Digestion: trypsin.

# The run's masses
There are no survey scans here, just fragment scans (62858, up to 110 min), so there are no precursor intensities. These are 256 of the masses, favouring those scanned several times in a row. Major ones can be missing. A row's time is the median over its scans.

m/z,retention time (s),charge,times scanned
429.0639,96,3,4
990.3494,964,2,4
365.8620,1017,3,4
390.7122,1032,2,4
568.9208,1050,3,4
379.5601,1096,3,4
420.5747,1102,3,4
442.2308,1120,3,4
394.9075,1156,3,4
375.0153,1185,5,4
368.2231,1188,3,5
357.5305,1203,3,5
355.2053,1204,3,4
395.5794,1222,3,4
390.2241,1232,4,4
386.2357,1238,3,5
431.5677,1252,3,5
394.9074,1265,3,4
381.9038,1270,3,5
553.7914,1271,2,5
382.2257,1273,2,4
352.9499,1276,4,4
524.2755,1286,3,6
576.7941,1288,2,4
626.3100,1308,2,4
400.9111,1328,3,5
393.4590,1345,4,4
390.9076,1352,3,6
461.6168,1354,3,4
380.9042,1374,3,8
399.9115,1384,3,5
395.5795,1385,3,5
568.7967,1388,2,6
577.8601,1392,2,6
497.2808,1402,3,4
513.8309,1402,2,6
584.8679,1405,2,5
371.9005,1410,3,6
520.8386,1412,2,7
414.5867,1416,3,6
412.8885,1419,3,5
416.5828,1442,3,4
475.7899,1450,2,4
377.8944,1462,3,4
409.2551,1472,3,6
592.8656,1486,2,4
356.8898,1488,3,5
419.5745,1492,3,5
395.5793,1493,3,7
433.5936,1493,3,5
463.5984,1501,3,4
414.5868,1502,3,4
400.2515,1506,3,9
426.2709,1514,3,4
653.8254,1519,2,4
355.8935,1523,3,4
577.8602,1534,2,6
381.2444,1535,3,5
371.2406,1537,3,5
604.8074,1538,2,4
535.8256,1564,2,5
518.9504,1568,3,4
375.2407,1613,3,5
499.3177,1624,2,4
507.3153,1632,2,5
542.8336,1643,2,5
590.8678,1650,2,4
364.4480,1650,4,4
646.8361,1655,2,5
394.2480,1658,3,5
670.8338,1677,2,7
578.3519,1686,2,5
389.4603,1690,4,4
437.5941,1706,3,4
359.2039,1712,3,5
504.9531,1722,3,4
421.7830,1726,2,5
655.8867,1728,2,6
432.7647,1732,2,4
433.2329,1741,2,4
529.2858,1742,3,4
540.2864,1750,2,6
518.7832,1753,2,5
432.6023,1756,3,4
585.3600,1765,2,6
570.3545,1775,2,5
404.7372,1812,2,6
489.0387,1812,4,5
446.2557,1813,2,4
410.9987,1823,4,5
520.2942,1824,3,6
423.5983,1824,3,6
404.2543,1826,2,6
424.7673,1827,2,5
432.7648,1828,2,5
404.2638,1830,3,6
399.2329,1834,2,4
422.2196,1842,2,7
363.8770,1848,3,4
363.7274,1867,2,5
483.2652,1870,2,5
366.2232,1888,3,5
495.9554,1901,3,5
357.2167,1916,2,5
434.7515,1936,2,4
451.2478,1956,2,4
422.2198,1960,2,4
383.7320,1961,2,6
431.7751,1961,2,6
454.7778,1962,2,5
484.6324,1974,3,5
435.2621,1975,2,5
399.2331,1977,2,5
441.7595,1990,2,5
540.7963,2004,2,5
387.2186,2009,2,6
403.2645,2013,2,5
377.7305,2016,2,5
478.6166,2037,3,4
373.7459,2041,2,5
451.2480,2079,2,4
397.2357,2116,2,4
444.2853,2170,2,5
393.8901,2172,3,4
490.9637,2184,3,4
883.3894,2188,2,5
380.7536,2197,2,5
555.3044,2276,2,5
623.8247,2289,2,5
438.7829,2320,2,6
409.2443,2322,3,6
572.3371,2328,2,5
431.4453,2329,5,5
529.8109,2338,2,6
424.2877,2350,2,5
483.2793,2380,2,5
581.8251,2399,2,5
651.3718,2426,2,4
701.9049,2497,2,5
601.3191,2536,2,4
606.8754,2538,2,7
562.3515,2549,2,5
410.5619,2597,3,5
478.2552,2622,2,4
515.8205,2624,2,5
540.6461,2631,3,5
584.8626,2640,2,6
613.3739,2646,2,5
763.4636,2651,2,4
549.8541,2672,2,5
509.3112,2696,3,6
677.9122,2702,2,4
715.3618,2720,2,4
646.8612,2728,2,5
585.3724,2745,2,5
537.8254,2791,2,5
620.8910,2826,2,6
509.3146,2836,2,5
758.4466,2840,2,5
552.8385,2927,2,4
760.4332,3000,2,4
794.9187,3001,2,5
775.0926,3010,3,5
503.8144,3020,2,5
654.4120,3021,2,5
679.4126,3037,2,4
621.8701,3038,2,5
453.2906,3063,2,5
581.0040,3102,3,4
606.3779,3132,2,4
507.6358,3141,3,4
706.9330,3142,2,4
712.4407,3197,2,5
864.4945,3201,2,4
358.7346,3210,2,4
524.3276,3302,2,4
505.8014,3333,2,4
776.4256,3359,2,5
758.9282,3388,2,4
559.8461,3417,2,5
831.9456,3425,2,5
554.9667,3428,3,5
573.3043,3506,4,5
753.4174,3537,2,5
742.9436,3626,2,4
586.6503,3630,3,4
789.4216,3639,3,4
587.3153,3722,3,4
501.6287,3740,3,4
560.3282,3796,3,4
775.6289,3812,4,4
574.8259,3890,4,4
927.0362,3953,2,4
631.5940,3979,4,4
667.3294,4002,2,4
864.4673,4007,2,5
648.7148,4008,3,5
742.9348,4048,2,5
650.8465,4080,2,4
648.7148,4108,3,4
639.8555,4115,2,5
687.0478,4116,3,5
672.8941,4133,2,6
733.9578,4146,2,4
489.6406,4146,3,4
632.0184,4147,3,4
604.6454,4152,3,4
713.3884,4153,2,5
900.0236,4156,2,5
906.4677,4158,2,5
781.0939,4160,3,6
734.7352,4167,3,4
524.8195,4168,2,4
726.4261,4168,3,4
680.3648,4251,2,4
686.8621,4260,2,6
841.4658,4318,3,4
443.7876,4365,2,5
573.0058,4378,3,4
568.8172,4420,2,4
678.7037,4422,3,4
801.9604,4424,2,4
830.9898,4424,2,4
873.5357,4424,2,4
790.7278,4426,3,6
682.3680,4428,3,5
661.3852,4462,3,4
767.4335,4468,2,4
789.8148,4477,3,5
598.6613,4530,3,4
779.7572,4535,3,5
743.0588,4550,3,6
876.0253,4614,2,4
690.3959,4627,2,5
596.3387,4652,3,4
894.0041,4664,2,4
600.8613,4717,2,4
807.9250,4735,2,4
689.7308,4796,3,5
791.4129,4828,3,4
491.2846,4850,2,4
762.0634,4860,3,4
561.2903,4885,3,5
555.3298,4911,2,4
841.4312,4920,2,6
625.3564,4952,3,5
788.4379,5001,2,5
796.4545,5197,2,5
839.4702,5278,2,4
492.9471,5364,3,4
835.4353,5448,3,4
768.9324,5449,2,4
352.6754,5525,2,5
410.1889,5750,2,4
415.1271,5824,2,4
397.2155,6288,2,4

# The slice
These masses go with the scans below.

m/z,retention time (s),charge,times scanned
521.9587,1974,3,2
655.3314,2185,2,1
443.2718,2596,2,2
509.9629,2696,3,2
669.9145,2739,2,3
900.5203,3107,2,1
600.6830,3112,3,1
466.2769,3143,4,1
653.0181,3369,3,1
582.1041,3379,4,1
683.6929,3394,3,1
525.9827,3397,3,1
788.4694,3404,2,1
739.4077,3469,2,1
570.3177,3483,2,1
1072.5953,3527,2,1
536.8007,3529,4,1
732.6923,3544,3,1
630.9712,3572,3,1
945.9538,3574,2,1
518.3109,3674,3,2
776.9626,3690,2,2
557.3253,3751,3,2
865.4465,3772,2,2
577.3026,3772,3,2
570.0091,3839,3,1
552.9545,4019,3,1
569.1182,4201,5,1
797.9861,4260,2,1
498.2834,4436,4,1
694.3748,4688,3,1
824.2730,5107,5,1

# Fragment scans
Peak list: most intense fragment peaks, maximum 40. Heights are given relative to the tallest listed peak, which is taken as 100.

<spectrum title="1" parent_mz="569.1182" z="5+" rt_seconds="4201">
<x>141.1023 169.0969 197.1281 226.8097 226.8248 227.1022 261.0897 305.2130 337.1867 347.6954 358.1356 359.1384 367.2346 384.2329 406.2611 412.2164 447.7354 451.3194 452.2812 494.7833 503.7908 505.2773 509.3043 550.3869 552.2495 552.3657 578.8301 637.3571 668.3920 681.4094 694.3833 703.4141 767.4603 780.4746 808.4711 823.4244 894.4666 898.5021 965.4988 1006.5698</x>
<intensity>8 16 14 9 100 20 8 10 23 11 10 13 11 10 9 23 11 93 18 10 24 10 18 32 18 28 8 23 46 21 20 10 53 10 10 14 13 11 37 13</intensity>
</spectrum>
Peak labels: internal AP-28 (141.1023), internal AP (169.0969), internal PV (197.1281), internal PE (227.1022), tag ion (305.2130), internal APAP (337.1867), internal APVV (367.2346), y1 (451.3194), b1 (452.2812), y6-18^2 (494.7833), y6^2 (503.7908), internal PAPAPA (505.2773), b2 (509.3043), y2 (552.3657), y8-18^2 (578.8301), b3 (637.3571), y3 (681.4094), b4 (694.3833), y4 (780.4746), b5 (823.4244), b6 (894.4666), b7 (965.4988), y6 (1006.5698)
Peptide: (+304.21)-FGQGEAAPVVAPAPAPAPEVQ(+0.98)TK(+304.21), 0.99

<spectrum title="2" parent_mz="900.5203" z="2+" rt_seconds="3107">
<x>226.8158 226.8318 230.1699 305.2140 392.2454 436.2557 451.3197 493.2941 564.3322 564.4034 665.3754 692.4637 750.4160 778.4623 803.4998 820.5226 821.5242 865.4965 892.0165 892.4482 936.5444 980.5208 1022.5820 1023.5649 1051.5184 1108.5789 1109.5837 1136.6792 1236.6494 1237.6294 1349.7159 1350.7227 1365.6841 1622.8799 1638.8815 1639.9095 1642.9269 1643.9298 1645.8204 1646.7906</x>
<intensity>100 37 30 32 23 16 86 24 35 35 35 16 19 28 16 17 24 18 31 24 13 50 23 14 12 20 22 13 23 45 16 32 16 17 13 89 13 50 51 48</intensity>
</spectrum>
Peak labels: tag ion (305.2140), b1 (392.2454), y1 (451.3197), b2 (493.2941), b3 (564.3322), y2 (564.4034), b4 (665.3754), y3 (692.4637), b5 (778.4623), y4-17 (803.4998), y4 (820.5226), b6 (865.4965), precursor-17^2 (892.0165), b7 (980.5208), y6 (1022.5820), b8 (1108.5789), b8 13C (1109.5837), b9 (1236.6494), b10 (1349.7159)
Peptide: (+304.21)-STATLSDQQIK(+304.21), 0.99

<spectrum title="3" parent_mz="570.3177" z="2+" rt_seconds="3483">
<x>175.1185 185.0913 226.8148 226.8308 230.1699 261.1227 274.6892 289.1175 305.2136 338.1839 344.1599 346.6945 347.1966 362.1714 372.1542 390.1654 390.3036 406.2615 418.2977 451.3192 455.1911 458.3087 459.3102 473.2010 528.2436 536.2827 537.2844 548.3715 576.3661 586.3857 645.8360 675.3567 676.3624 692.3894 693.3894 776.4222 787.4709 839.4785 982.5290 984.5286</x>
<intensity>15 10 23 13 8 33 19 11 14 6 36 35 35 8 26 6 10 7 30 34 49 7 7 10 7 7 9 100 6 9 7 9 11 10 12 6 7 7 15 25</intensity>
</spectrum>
Peak labels: nothing assigned
Peptide: unassigned

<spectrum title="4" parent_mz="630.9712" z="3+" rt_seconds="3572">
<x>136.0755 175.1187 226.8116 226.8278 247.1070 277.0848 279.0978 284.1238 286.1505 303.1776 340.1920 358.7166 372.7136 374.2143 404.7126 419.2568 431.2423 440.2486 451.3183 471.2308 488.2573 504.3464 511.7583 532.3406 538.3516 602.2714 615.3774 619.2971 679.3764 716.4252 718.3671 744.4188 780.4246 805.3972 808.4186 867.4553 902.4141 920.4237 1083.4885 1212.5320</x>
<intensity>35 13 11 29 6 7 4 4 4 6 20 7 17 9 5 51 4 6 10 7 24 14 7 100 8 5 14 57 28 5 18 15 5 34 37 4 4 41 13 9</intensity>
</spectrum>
Peak labels: immonium Y (136.0755), y1 (175.1187), internal M(+15.99)E (277.0848), internal YD (279.0978), y2-17 (286.1505), y2 (303.1776), y3 (374.2143), b1 (419.2568), y4-17 (471.2308), y4 (488.2573), a2 (504.3464), b2 (532.3406), y5-17 (602.2714), b3-64 (615.3774), y5 (619.2971), b3 (679.3764), y6 (718.3671), b4-64 (744.4188), a4 (780.4246), y7 (805.3972), b4 (808.4186), y8-18 (902.4141), y8 (920.4237), y9 (1083.4885), y10 (1212.5320)
Peptide: (+304.21)-NLM(+15.99)EYDSVMNAQR, 0.99

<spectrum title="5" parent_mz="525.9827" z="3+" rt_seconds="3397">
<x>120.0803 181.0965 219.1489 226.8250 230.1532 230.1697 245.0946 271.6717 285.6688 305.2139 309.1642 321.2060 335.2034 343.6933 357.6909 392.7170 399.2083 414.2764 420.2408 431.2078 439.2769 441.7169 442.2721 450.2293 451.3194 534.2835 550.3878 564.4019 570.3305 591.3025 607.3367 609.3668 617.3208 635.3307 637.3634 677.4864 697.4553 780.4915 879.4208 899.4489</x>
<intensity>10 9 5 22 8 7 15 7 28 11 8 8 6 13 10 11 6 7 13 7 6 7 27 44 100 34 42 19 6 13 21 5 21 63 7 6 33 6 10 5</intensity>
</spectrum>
Peak labels: b2^2 (285.6688), tag ion (305.2139), b3^2 (335.2034), b4^2 (392.7170), a1 (414.2764), b5-17^2 (441.7169), b1 (442.2721), b5^2 (450.2293), y1 (451.3194), y2 (564.4019), b2 (570.3305), y3 (677.4864), b5 (899.4489)
Peptide: (+304.21)-HQVDDLLK(+304.21), 0.99

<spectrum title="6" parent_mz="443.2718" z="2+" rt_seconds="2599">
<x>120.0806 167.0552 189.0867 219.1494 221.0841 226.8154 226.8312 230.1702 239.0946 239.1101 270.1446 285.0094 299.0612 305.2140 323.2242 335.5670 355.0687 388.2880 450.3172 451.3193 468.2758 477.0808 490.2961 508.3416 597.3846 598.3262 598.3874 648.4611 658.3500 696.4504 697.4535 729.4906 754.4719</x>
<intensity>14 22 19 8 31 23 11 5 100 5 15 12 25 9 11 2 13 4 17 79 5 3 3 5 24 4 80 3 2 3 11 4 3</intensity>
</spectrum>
Peak labels: nothing assigned
Peptide: unknown

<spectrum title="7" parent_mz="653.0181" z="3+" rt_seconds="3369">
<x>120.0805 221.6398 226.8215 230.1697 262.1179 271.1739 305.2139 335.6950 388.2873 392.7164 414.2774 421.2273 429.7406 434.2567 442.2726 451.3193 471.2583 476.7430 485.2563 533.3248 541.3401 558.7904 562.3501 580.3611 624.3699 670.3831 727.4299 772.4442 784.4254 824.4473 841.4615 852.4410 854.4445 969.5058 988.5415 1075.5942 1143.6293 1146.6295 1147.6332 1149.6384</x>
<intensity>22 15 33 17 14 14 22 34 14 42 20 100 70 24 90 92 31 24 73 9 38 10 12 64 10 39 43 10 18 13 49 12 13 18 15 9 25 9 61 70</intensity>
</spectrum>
Peak labels: immonium F (120.0805), b1^2 (221.6398), internal FN (262.1179), b2^2 (271.1739), tag ion (305.2139), b3^2 (335.6950), b4^2 (392.7164), a1 (414.2774), b5^2 (421.2273), b1 (442.2726), y1 (451.3193), b6-17^2 (476.7430), b6^2 (485.2563), b2 (541.3401), b7^2 (558.7904), y2-18 (562.3501), y2 (580.3611), b3 (670.3831), y3 (727.4299), b4 (784.4254), y4-17 (824.4473), b6 (969.5058), y5 (988.5415)
Peptide: (+304.21)-HVENGQFNFEK(+304.21), 0.99

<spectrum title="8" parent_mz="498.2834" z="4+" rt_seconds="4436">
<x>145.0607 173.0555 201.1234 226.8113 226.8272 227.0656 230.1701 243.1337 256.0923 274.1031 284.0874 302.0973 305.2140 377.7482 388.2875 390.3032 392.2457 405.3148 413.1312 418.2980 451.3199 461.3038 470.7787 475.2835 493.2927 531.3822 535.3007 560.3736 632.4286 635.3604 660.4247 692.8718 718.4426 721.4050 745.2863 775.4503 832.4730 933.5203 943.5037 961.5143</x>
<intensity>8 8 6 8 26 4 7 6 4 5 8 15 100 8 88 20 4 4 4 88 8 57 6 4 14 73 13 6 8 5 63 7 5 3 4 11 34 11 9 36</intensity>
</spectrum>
Peak labels: tag ion (305.2140), y3^2 (377.7482), b1 (392.2457), y1 (451.3199), y5^2 (470.7787), b2-18 (475.2835), b2 (493.2927), y6^2 (535.3007), y8^2 (635.3604), y9^2 (692.8718), b4 (721.4050)
Peptide: (+304.21)-STLDSLEADFRK(+304.21), 0.90

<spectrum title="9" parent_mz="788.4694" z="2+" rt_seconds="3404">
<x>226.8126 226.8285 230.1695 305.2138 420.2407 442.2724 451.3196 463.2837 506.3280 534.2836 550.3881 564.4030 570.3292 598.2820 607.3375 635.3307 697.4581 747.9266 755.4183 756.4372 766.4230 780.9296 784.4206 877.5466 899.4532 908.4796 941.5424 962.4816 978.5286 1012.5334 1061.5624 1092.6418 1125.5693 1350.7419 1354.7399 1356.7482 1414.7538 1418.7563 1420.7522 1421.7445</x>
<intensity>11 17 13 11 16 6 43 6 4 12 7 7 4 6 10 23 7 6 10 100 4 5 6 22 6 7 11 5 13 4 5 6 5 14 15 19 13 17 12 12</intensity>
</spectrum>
The same neutral mass as scan 5, in a different charge state and at about the same time. Recurring here: scan 5's b1, b2, b5, y1 and y2.
Peak labels: tag ion (305.2138), b1 (442.2724), y1 (451.3196), y2 (564.4030), b2 (570.3292), b4 (784.4206), b5 (899.4532), b6 (1012.5334)
Peptide: (+304.21)-HQVDDLLK(+304.21), 0.99

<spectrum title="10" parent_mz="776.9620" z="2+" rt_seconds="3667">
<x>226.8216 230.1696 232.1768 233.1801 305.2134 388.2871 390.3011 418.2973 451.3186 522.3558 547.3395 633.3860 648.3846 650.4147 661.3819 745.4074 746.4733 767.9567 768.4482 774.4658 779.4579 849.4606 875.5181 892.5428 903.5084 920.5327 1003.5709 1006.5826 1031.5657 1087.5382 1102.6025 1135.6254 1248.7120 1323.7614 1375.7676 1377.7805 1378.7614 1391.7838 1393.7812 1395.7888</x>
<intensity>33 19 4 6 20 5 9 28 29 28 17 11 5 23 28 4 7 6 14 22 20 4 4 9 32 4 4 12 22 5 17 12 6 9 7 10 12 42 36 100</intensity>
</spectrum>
Peak labels: tag ion (305.2134), a1 (390.3011), b1 (418.2973), y1 (451.3186), y2 (522.3558), b2 (547.3395), a3 (633.3860), y3 (650.4147), b3 (661.3819), a4 (746.4733), precursor-18^2 (767.9567), precursor-17^2 (768.4482), b4 (774.4658), y4 (779.4579), y5-17 (875.5181), y5 (892.5428), b5 (903.5084), a6 (1003.5709), y6 (1006.5826), b6 (1031.5657), b7 (1102.6025), y7 (1135.6254)
Peptide: (+304.21)-LENLEQAK(+304.21), 0.99

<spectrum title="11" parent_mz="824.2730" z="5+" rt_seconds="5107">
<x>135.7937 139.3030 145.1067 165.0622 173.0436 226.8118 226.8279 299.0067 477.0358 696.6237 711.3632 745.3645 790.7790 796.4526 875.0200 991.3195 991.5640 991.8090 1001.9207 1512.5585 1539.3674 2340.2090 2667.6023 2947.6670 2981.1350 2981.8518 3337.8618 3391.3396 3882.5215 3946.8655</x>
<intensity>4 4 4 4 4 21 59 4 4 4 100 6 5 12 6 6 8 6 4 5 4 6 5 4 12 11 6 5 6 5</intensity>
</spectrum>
Peak labels: nothing assigned
Peptide: unassigned

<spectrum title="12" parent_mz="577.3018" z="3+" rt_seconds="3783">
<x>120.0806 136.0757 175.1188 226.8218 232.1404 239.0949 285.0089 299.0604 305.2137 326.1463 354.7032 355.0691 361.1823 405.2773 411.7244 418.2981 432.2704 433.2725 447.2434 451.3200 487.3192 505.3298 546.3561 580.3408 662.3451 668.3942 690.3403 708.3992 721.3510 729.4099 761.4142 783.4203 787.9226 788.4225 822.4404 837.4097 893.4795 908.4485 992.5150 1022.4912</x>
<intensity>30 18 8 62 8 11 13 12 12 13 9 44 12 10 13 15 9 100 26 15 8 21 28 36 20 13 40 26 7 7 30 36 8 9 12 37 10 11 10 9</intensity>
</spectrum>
Peak labels: immonium F (120.0806), y1 (175.1188), y2 (232.1404), tag ion (305.2137), y3 (361.1823), a1 (405.2773), b1 (433.2725), b2 (580.3408), y6 (690.3403), b3 (708.3992), b4 (822.4404), y7 (837.4097), b5 (893.4795), y8 (908.4485), y9 (1022.4912)
Peptide: (+304.21)-QFQNAFISEEGR, 0.90

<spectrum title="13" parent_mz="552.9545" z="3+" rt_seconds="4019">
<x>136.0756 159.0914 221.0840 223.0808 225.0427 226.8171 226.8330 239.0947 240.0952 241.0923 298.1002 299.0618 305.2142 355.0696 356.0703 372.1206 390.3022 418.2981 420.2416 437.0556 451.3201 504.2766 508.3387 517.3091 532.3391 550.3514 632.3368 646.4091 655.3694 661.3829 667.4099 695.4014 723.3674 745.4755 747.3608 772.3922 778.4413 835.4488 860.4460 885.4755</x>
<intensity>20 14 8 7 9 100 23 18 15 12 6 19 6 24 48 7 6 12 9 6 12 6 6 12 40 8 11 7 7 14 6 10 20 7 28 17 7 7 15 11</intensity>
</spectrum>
Peak labels: nothing assigned
Peptide: unidentified

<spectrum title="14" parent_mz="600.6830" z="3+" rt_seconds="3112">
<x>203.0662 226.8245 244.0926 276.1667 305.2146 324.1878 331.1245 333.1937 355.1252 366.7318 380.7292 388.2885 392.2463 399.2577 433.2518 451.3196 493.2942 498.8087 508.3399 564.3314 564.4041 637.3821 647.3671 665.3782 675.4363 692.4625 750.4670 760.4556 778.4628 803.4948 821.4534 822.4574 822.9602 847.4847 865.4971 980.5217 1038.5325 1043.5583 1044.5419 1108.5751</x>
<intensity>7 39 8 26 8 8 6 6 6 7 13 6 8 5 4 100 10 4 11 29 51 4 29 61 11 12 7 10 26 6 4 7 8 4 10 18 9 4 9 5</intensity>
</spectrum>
Same neutral mass as scan 2, in a different charge state and at about the same time. Recurring here: that scan's b4, b5, b6, b7, b8, y1, y2 and y3.
Peak labels: internal SD (203.0662), internal DQ (244.0926), tag ion (305.2146), internal SDQ (331.1245), b1 (392.2463), y1 (451.3196), b2 (493.2942), b3 (564.3314), y2 (564.4041), a4 (637.3821), b4-18 (647.3671), b4 (665.3782), y3-17 (675.4363), y3 (692.4625), a5 (750.4670), b5-18 (760.4556), b5 (778.4628), y4-17 (803.4948), b6-18 (847.4847), b6 (865.4971), b7 (980.5217), b8 (1108.5751)
Peptide: (+304.21)-STATLSDQQIK(+304.21), 0.99

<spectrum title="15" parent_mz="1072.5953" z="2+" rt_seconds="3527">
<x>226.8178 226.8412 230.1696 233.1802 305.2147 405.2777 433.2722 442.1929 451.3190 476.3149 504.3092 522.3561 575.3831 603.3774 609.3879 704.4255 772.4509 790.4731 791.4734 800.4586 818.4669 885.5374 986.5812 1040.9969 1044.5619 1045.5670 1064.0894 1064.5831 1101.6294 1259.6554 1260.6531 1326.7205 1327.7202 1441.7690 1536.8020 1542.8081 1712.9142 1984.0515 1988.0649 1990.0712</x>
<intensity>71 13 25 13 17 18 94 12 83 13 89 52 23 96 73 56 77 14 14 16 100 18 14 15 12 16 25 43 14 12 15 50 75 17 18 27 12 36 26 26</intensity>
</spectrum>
Peak labels: tag ion (305.2147), a1 (405.2777), b1 (433.2722), internal TNPE (442.1929), y1 (451.3190), a2 (476.3149), b2 (504.3092), y2 (522.3561), a3 (575.3831), b3 (603.3774), y3 (609.3879), b4 (704.4255), y4 (772.4509), a5 (790.4731), a5 13C (791.4734), b5-18 (800.4586), b5 (818.4669), y5 (885.5374), y6 (986.5812), b7 (1044.5619), b7 13C (1045.5670), precursor-17^2 (1064.0894), precursor-17^2 13C (1064.5831), b9 (1259.6554), b9 13C (1260.6531), y9 (1326.7205), y9 13C (1327.7202)
Peptide: (+304.21)-QAVTNPENTIYSAK(+304.21), 0.99

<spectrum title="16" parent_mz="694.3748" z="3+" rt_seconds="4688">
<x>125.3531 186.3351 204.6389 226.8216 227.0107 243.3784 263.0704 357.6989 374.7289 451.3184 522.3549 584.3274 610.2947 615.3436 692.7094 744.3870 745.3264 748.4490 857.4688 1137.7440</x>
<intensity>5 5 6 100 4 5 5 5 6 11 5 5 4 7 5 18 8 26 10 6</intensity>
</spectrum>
Peak labels: y4^2 (374.7289), y1 (451.3184), y2 (522.3549), b2 (615.3436), b3 (744.3870), y4 (748.4490), b4 (857.4688)
Peptide: (+304.21)-FYEIM(+15.99)DTIPEAK(+304.21), 0.99

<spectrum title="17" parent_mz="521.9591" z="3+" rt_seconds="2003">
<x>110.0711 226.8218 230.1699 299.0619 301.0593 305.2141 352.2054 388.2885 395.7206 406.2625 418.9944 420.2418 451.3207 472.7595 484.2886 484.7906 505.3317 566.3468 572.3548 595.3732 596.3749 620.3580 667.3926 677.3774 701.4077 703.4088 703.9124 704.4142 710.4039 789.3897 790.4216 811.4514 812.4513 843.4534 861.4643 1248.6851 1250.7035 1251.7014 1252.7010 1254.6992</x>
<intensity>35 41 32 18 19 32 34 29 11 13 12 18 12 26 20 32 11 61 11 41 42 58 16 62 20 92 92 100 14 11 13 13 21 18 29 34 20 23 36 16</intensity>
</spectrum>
Peak labels: immonium H (110.0711), tag ion (305.2141), y3^2 (352.2054), y4^2 (395.7206), b1 (406.2625), y6^2 (472.7595), b2 (505.3317), y2 (566.3468), b3 (620.3580), b4 (677.3774), y3 (703.4088), b6-18 (843.4534), b6 (861.4643)
Peptide: (+304.21)-TVDGPSHK(+304.21)D, 0.99

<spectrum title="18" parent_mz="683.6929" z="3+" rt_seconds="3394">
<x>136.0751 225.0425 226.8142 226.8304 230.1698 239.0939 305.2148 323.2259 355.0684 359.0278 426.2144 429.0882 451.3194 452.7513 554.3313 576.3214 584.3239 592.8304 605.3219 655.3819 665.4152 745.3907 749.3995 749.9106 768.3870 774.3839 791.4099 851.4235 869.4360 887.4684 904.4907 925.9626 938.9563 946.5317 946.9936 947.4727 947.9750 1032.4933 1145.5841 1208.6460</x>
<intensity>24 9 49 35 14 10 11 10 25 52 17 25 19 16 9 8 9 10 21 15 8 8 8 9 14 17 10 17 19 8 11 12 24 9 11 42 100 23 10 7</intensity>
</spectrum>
Peak labels: immonium Y (136.0751), tag ion (305.2148), y8^2 (452.7513), y5 (576.3214), b3 (605.3219), b4 (768.3870), y7-17 (774.3839), y7 (791.4099), b5-18 (851.4235), b5 (869.4360), y8-17 (887.4684), y8 (904.4907), b6 (1032.4933), b7 (1145.5841)
Peptide: (+304.21)-NGEYTYIINTTSGRR, 0.99

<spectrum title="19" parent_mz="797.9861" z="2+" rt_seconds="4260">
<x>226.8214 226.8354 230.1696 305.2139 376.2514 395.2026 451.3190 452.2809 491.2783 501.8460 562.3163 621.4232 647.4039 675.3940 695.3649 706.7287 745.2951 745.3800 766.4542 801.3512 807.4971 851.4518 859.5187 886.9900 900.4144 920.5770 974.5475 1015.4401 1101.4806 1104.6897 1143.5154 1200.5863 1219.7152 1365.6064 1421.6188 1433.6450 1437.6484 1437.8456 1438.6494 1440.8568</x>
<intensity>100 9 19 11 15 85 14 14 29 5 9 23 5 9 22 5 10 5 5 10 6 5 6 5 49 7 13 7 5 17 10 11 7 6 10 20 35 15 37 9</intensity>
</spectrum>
Peak labels: tag ion (305.2139), b1 (376.2514), y1 (451.3190), y6-17^2 (452.2809), b2 (491.2783), b3 (562.3163), y3 (621.4232), a4 (647.4039), b4 (675.3940), y5 (807.4971), b6 (859.5187), y6 (920.5770), b7 (974.5475), y8 (1104.6897), y9 (1219.7152)
Peptide: (+304.21)-AN(+0.98)ALLADGLK(+304.21), 0.99

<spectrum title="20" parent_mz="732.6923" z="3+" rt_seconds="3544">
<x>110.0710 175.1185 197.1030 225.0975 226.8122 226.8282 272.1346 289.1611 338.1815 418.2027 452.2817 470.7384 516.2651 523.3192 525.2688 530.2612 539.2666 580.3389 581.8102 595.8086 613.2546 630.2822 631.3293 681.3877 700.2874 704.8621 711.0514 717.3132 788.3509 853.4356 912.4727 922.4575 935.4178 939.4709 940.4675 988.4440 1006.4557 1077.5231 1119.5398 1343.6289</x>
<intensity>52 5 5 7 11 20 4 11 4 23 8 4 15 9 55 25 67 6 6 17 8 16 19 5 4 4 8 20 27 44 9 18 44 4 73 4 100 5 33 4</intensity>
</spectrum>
Peak labels: immonium H (110.0710), y1 (175.1185), internal SH-28 (197.1030), internal SH (225.0975), y2-17 (272.1346), y2 (289.1611), internal SHI (338.1815), y3 (418.2027), b1 (452.2817), b2 (523.3192), b8-18^2 (530.2612), b8^2 (539.2666), b3 (580.3389), b9^2 (595.8086), y5-17 (613.2546), y5 (630.2822), b10^2 (631.3293), b4 (681.3877), y6-17 (700.2874), b11^2 (704.8621), y6 (717.3132), y7 (788.3509), b6 (853.4356), a7 (912.4727), b7-18 (922.4575), y8 (935.4178), b7 (940.4675), y9-18 (988.4440), y9 (1006.4557), b8 (1077.5231), y10 (1119.5398), y12 (1343.6289)
Peptide: (+304.21)-FAGTGDSHIAFASPDENR, 0.99

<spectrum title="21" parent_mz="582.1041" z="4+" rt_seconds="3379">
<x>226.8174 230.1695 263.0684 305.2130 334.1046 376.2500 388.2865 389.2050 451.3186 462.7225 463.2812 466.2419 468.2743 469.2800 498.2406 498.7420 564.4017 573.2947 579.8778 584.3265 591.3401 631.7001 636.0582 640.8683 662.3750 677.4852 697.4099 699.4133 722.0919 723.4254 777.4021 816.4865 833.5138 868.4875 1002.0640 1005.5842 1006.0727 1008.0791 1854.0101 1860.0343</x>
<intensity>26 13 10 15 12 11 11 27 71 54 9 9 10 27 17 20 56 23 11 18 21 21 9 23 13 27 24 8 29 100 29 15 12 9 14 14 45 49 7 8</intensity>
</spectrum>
Peak labels: tag ion (305.2130), y1 (451.3186), y7^2 (579.8778), b5^2 (584.3265), y11^3 (636.0582), b6^2 (640.8683), b7^2 (697.4099), y4-17 (816.4865), y4 (833.5138)
Peptide: (+304.21)-DEK(+304.21)GELLVPERK(+304.21), 0.99
Likely co-fragmented peptide: (+304.21)-ASQADM(+15.99)AALIK(+304.21) (3+), giving b2 (463.2812), y2 (564.4017), b3 (591.3401), b4 (662.3750), y3 (677.4852), b5 (777.4021)

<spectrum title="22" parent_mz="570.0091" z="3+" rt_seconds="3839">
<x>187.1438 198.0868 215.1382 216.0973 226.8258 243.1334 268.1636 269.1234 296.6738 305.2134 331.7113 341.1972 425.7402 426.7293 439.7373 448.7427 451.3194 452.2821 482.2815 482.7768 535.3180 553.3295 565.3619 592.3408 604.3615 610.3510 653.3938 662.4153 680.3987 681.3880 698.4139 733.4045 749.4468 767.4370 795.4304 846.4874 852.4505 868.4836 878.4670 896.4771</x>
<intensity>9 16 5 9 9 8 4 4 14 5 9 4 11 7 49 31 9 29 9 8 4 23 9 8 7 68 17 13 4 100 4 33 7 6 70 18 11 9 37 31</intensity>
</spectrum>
Peak labels: tag ion (305.2134), y3^2 (331.7113), y1 (451.3194), y2 (565.3619), b3 (604.3615), y3 (662.4153), b4 (733.4045), y4 (749.4468), b5 (846.4874)
Peptide: (+304.21)-VEAEIISPNK(+304.21), 0.90

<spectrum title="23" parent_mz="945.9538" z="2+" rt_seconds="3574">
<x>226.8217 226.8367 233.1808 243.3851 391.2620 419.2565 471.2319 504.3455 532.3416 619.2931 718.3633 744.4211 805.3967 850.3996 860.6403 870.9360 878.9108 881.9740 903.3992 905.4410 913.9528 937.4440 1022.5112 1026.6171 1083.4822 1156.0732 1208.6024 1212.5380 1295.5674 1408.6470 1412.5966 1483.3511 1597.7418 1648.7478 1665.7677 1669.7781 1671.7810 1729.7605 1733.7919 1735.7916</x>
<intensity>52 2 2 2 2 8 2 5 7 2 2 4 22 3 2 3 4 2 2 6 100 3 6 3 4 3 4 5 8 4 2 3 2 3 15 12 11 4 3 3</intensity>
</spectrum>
Same neutral mass as scan 4, in a different charge state and at about the same time. Shared peaks include scan 4's b1, b2, y5, y6, y7, y9 and y10.
Peak labels: a1 (391.2620), b1 (419.2565), y4-17 (471.2319), a2 (504.3455), b2 (532.3416), y5 (619.2931), y6 (718.3633), b4-64 (744.4211), y7 (805.3967), y8-17 (903.3992), precursor-64^2 (913.9528), precursor-17^2 (937.4440), b6-64 (1022.5112), y9 (1083.4822), b8-64 (1208.6024), y10 (1212.5380), y11-64 (1295.5674), y12-64 (1408.6470)
Peptide: (+304.21)-NLM(+15.99)EYDSVMNAQR, 0.99

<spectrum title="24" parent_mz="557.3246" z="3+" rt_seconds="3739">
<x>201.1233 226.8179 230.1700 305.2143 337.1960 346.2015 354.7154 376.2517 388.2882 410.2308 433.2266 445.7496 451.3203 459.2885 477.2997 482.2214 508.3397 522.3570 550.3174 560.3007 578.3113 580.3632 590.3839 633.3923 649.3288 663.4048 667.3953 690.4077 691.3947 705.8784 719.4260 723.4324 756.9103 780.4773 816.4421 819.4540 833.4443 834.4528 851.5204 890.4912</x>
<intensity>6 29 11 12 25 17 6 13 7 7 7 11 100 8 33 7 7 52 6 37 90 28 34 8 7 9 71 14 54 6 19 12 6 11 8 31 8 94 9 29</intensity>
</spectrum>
Peak labels: internal LS (201.1233), tag ion (305.2143), y1 (451.3203), a3 (550.3174), b3-18 (560.3007), b3 (578.3113), y2 (580.3632), a4 (663.4048), y3 (667.3953), b4 (691.3947), y4 (780.4773), b5 (819.4540), y5 (851.5204), b6 (890.4912)
Peptide: (+304.21)-DGTLQALSEK(+304.21), 0.99

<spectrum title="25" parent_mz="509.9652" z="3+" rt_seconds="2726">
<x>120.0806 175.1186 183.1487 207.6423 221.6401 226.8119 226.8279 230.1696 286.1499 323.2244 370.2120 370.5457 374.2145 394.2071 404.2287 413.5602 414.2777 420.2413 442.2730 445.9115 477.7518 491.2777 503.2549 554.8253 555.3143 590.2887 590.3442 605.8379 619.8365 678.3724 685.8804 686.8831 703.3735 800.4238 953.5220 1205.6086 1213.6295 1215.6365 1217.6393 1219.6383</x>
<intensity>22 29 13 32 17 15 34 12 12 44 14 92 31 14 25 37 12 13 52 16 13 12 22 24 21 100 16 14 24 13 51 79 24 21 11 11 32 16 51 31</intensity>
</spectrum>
Peak labels: y1 (175.1186), b1 (420.2413), b2 (491.2777), y7^2 (554.8253), b3 (590.3442)
Peptide: (+304.21)-DAVAEMK(+304.21)R, 0.90

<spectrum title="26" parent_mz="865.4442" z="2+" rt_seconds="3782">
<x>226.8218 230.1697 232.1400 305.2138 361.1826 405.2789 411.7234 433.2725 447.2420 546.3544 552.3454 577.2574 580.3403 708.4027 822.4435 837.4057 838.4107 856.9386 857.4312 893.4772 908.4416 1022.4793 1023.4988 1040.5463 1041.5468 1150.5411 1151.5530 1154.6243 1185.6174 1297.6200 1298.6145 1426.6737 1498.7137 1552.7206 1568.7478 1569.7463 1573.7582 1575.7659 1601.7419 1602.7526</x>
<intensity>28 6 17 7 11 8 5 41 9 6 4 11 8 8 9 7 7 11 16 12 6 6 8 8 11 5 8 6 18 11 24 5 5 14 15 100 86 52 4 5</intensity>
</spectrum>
The same neutral mass as scan 12, at another charge and at about the same time. Shared peaks include that scan's b3, b4, b5, y2, y3, y7, y8 and y9.
Peak labels: y2 (232.1400), tag ion (305.2138), y3 (361.1826), a1 (405.2789), b1 (433.2725), a2 (552.3454), y5 (577.2574), b2 (580.3403), b3 (708.4027), b4 (822.4435), y7 (837.4057), y7 13C (838.4107), precursor-17^2 (856.9386), b5 (893.4772), y8 (908.4416), y9 (1022.4793), b6 (1040.5463), y10 (1150.5411), y11 (1297.6200)
Peptide: (+304.21)-QFQNAFISEEGR, 0.99

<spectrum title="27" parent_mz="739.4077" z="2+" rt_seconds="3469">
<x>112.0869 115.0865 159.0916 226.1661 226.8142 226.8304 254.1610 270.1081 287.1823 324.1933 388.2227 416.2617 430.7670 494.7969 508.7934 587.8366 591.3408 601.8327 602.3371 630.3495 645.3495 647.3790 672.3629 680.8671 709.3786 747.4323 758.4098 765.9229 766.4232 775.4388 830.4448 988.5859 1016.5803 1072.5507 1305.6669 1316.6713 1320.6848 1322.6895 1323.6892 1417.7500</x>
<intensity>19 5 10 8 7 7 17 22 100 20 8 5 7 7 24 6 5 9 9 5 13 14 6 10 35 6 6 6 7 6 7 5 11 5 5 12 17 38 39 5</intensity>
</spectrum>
Peak labels: immonium R-17 (112.0869), immonium W (159.0916), y3 (416.2617), b3 (591.3408), b5 (747.4323), y9 (1072.5507)
Peptide: (+304.21)-TGQVGWELQR, 0.90

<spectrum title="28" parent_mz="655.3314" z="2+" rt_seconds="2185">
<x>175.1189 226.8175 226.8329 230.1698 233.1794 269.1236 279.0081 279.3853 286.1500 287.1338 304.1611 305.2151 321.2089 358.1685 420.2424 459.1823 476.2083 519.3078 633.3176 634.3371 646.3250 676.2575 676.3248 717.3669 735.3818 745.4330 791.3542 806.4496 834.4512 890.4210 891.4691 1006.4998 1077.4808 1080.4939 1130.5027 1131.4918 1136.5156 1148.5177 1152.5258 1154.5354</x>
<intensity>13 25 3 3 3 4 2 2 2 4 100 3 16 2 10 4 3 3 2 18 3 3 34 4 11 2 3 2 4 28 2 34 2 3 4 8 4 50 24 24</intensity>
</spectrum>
Peak labels: y1 (175.1189), y2-18 (286.1500), y2-17 (287.1338), y2 (304.1611), tag ion (305.2151), b1 (420.2424), y4-17 (459.1823), y4 (476.2083), b2 (519.3078), b3 (634.3371), precursor-18^2 (646.3250), y6 (676.3248), b4-18 (717.3669), b4 (735.3818), y7 (791.3542), b5 (834.4512), y8 (890.4210), b6 (891.4691), b7 (1006.4998)
Peptide: (+304.21)-DVDTVGDER, 0.99

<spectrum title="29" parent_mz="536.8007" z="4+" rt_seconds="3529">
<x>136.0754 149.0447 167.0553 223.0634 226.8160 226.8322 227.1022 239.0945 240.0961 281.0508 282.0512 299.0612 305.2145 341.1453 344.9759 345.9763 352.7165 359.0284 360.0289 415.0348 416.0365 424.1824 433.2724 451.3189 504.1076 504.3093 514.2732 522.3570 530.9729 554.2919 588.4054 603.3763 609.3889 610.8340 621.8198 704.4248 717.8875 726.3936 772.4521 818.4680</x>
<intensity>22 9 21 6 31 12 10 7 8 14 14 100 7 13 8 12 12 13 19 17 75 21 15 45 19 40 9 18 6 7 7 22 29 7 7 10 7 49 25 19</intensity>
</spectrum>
Same neutral mass as scan 15, at another charge and at about the same time. Shared peaks include scan 15's b2, b3, b4, b5, y1, y2, y3 and y4.
Peak labels: immonium Y (136.0754), tag ion (305.2145), internal NPE (341.1453), b1 (433.2724), y1 (451.3189), b2 (504.3093), y2 (522.3570), b3 (603.3763), y3 (609.3889), b4 (704.4248), y4 (772.4521), b5 (818.4680)
Peptide: (+304.21)-QAVTNPENTIYSAK(+304.21), 0.99

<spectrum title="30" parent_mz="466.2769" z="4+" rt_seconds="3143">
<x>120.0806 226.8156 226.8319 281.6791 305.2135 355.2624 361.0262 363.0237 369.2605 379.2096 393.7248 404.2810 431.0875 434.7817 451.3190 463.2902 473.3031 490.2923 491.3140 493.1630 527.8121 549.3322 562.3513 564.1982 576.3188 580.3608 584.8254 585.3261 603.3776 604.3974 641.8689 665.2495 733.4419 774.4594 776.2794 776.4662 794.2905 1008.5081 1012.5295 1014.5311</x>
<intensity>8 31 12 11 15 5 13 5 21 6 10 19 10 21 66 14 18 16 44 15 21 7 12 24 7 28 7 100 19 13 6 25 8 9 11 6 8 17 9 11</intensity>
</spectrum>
Peak labels: y2-18^2 (281.6791), tag ion (305.2135), b1^2 (369.2605), b2^2 (434.7817), y1 (451.3190), b3^2 (463.2902), b4^2 (527.8121), y2-18 (562.3513), b5-18^2 (576.3188), y2 (580.3608), b5^2 (585.3261), b6^2 (641.8689)
Peptide: (+304.21)-K(+304.21)MGEDLEK(+304.21), 0.99

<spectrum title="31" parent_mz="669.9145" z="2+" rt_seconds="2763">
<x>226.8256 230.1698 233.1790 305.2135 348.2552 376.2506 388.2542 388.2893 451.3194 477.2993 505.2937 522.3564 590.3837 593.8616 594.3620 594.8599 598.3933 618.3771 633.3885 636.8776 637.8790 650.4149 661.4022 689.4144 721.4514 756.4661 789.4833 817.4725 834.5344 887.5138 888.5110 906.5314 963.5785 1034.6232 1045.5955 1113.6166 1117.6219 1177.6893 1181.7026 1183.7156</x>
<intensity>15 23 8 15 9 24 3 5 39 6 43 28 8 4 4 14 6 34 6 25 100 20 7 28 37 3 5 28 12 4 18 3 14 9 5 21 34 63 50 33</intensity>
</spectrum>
Peak labels: tag ion (305.2135), a1 (348.2552), b1 (376.2506), y1 (451.3194), a2 (477.2993), b2 (505.2937), y2 (522.3564), a3 (590.3837), b3 (618.3771), y3-17 (633.3885), y3 (650.4149), precursor-17^2 (661.4022), b4 (689.4144), y4 (721.4514), a5 (789.4833), b5 (817.4725), y5 (834.5344), b6 (888.5110), y6 (963.5785)
Peptide: (+304.21)-AEIAQAK(+304.21), 0.99

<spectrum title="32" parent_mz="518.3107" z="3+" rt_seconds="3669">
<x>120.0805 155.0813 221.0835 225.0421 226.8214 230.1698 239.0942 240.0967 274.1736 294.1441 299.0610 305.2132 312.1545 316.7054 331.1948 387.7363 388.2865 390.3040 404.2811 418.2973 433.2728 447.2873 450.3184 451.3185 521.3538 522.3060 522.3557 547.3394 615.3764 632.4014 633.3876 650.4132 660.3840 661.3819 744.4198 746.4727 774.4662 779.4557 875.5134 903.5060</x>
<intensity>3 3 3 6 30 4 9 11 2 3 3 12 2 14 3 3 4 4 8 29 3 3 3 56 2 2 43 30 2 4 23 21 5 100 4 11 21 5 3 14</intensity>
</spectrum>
The same neutral mass as scan 10, in a different charge state and at about the same time. The peaks in common include that scan's b2, b3, b4, b5, y1, y2, y3 and y4.
Peak labels: tag ion (305.2132), a1 (390.3040), b1 (418.2973), y1 (451.3185), y2 (522.3557), b2 (547.3394), y3-18 (632.4014), a3 (633.3876), y3 (650.4132), b3 (661.3819), a4 (746.4727), b4 (774.4662), y4 (779.4557), y5-17 (875.5134), b5 (903.5060)
Peptide: (+304.21)-LENLEQAK(+304.21), 0.99

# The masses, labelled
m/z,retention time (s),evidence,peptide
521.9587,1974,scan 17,(+304.21)-TVDGPSHK(+304.21)D
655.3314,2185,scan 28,(+304.21)-DVDTVGDER
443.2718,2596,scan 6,unknown
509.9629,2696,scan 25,(+304.21)-DAVAEMK(+304.21)R
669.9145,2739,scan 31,(+304.21)-AEIAQAK(+304.21)
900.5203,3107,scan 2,(+304.21)-STATLSDQQIK(+304.21)
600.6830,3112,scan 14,(+304.21)-STATLSDQQIK(+304.21)
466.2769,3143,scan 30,(+304.21)-K(+304.21)MGEDLEK(+304.21)
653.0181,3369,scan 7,(+304.21)-HVENGQFNFEK(+304.21)
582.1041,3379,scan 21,(+304.21)-DEK(+304.21)GELLVPERK(+304.21)
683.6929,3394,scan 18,(+304.21)-NGEYTYIINTTSGRR
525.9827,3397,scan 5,(+304.21)-HQVDDLLK(+304.21)
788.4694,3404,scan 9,(+304.21)-HQVDDLLK(+304.21)
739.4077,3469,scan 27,(+304.21)-TGQVGWELQR
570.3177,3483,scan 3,unknown
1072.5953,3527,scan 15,(+304.21)-QAVTNPENTIYSAK(+304.21)
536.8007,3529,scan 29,(+304.21)-QAVTNPENTIYSAK(+304.21)
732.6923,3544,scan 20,(+304.21)-FAGTGDSHIAFASPDENR
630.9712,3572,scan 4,(+304.21)-NLM(+15.99)EYDSVMNAQR
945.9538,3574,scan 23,(+304.21)-NLM(+15.99)EYDSVMNAQR
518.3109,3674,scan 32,(+304.21)-LENLEQAK(+304.21)
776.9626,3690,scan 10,(+304.21)-LENLEQAK(+304.21)
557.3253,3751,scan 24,(+304.21)-DGTLQALSEK(+304.21)
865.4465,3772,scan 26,(+304.21)-QFQNAFISEEGR
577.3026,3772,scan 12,(+304.21)-QFQNAFISEEGR
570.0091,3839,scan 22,(+304.21)-VEAEIISPNK(+304.21)
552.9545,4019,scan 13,unknown
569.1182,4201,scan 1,(+304.21)-FGQGEAAPVVAPAPAPAPEVQ(+0.98)TK(+304.21)
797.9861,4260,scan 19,(+304.21)-AN(+0.98)ALLADGLK(+304.21)
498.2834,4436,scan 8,(+304.21)-STLDSLEADFRK(+304.21)
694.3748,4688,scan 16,(+304.21)-FYEIM(+15.99)DTIPEAK(+304.21)
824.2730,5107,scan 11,unknown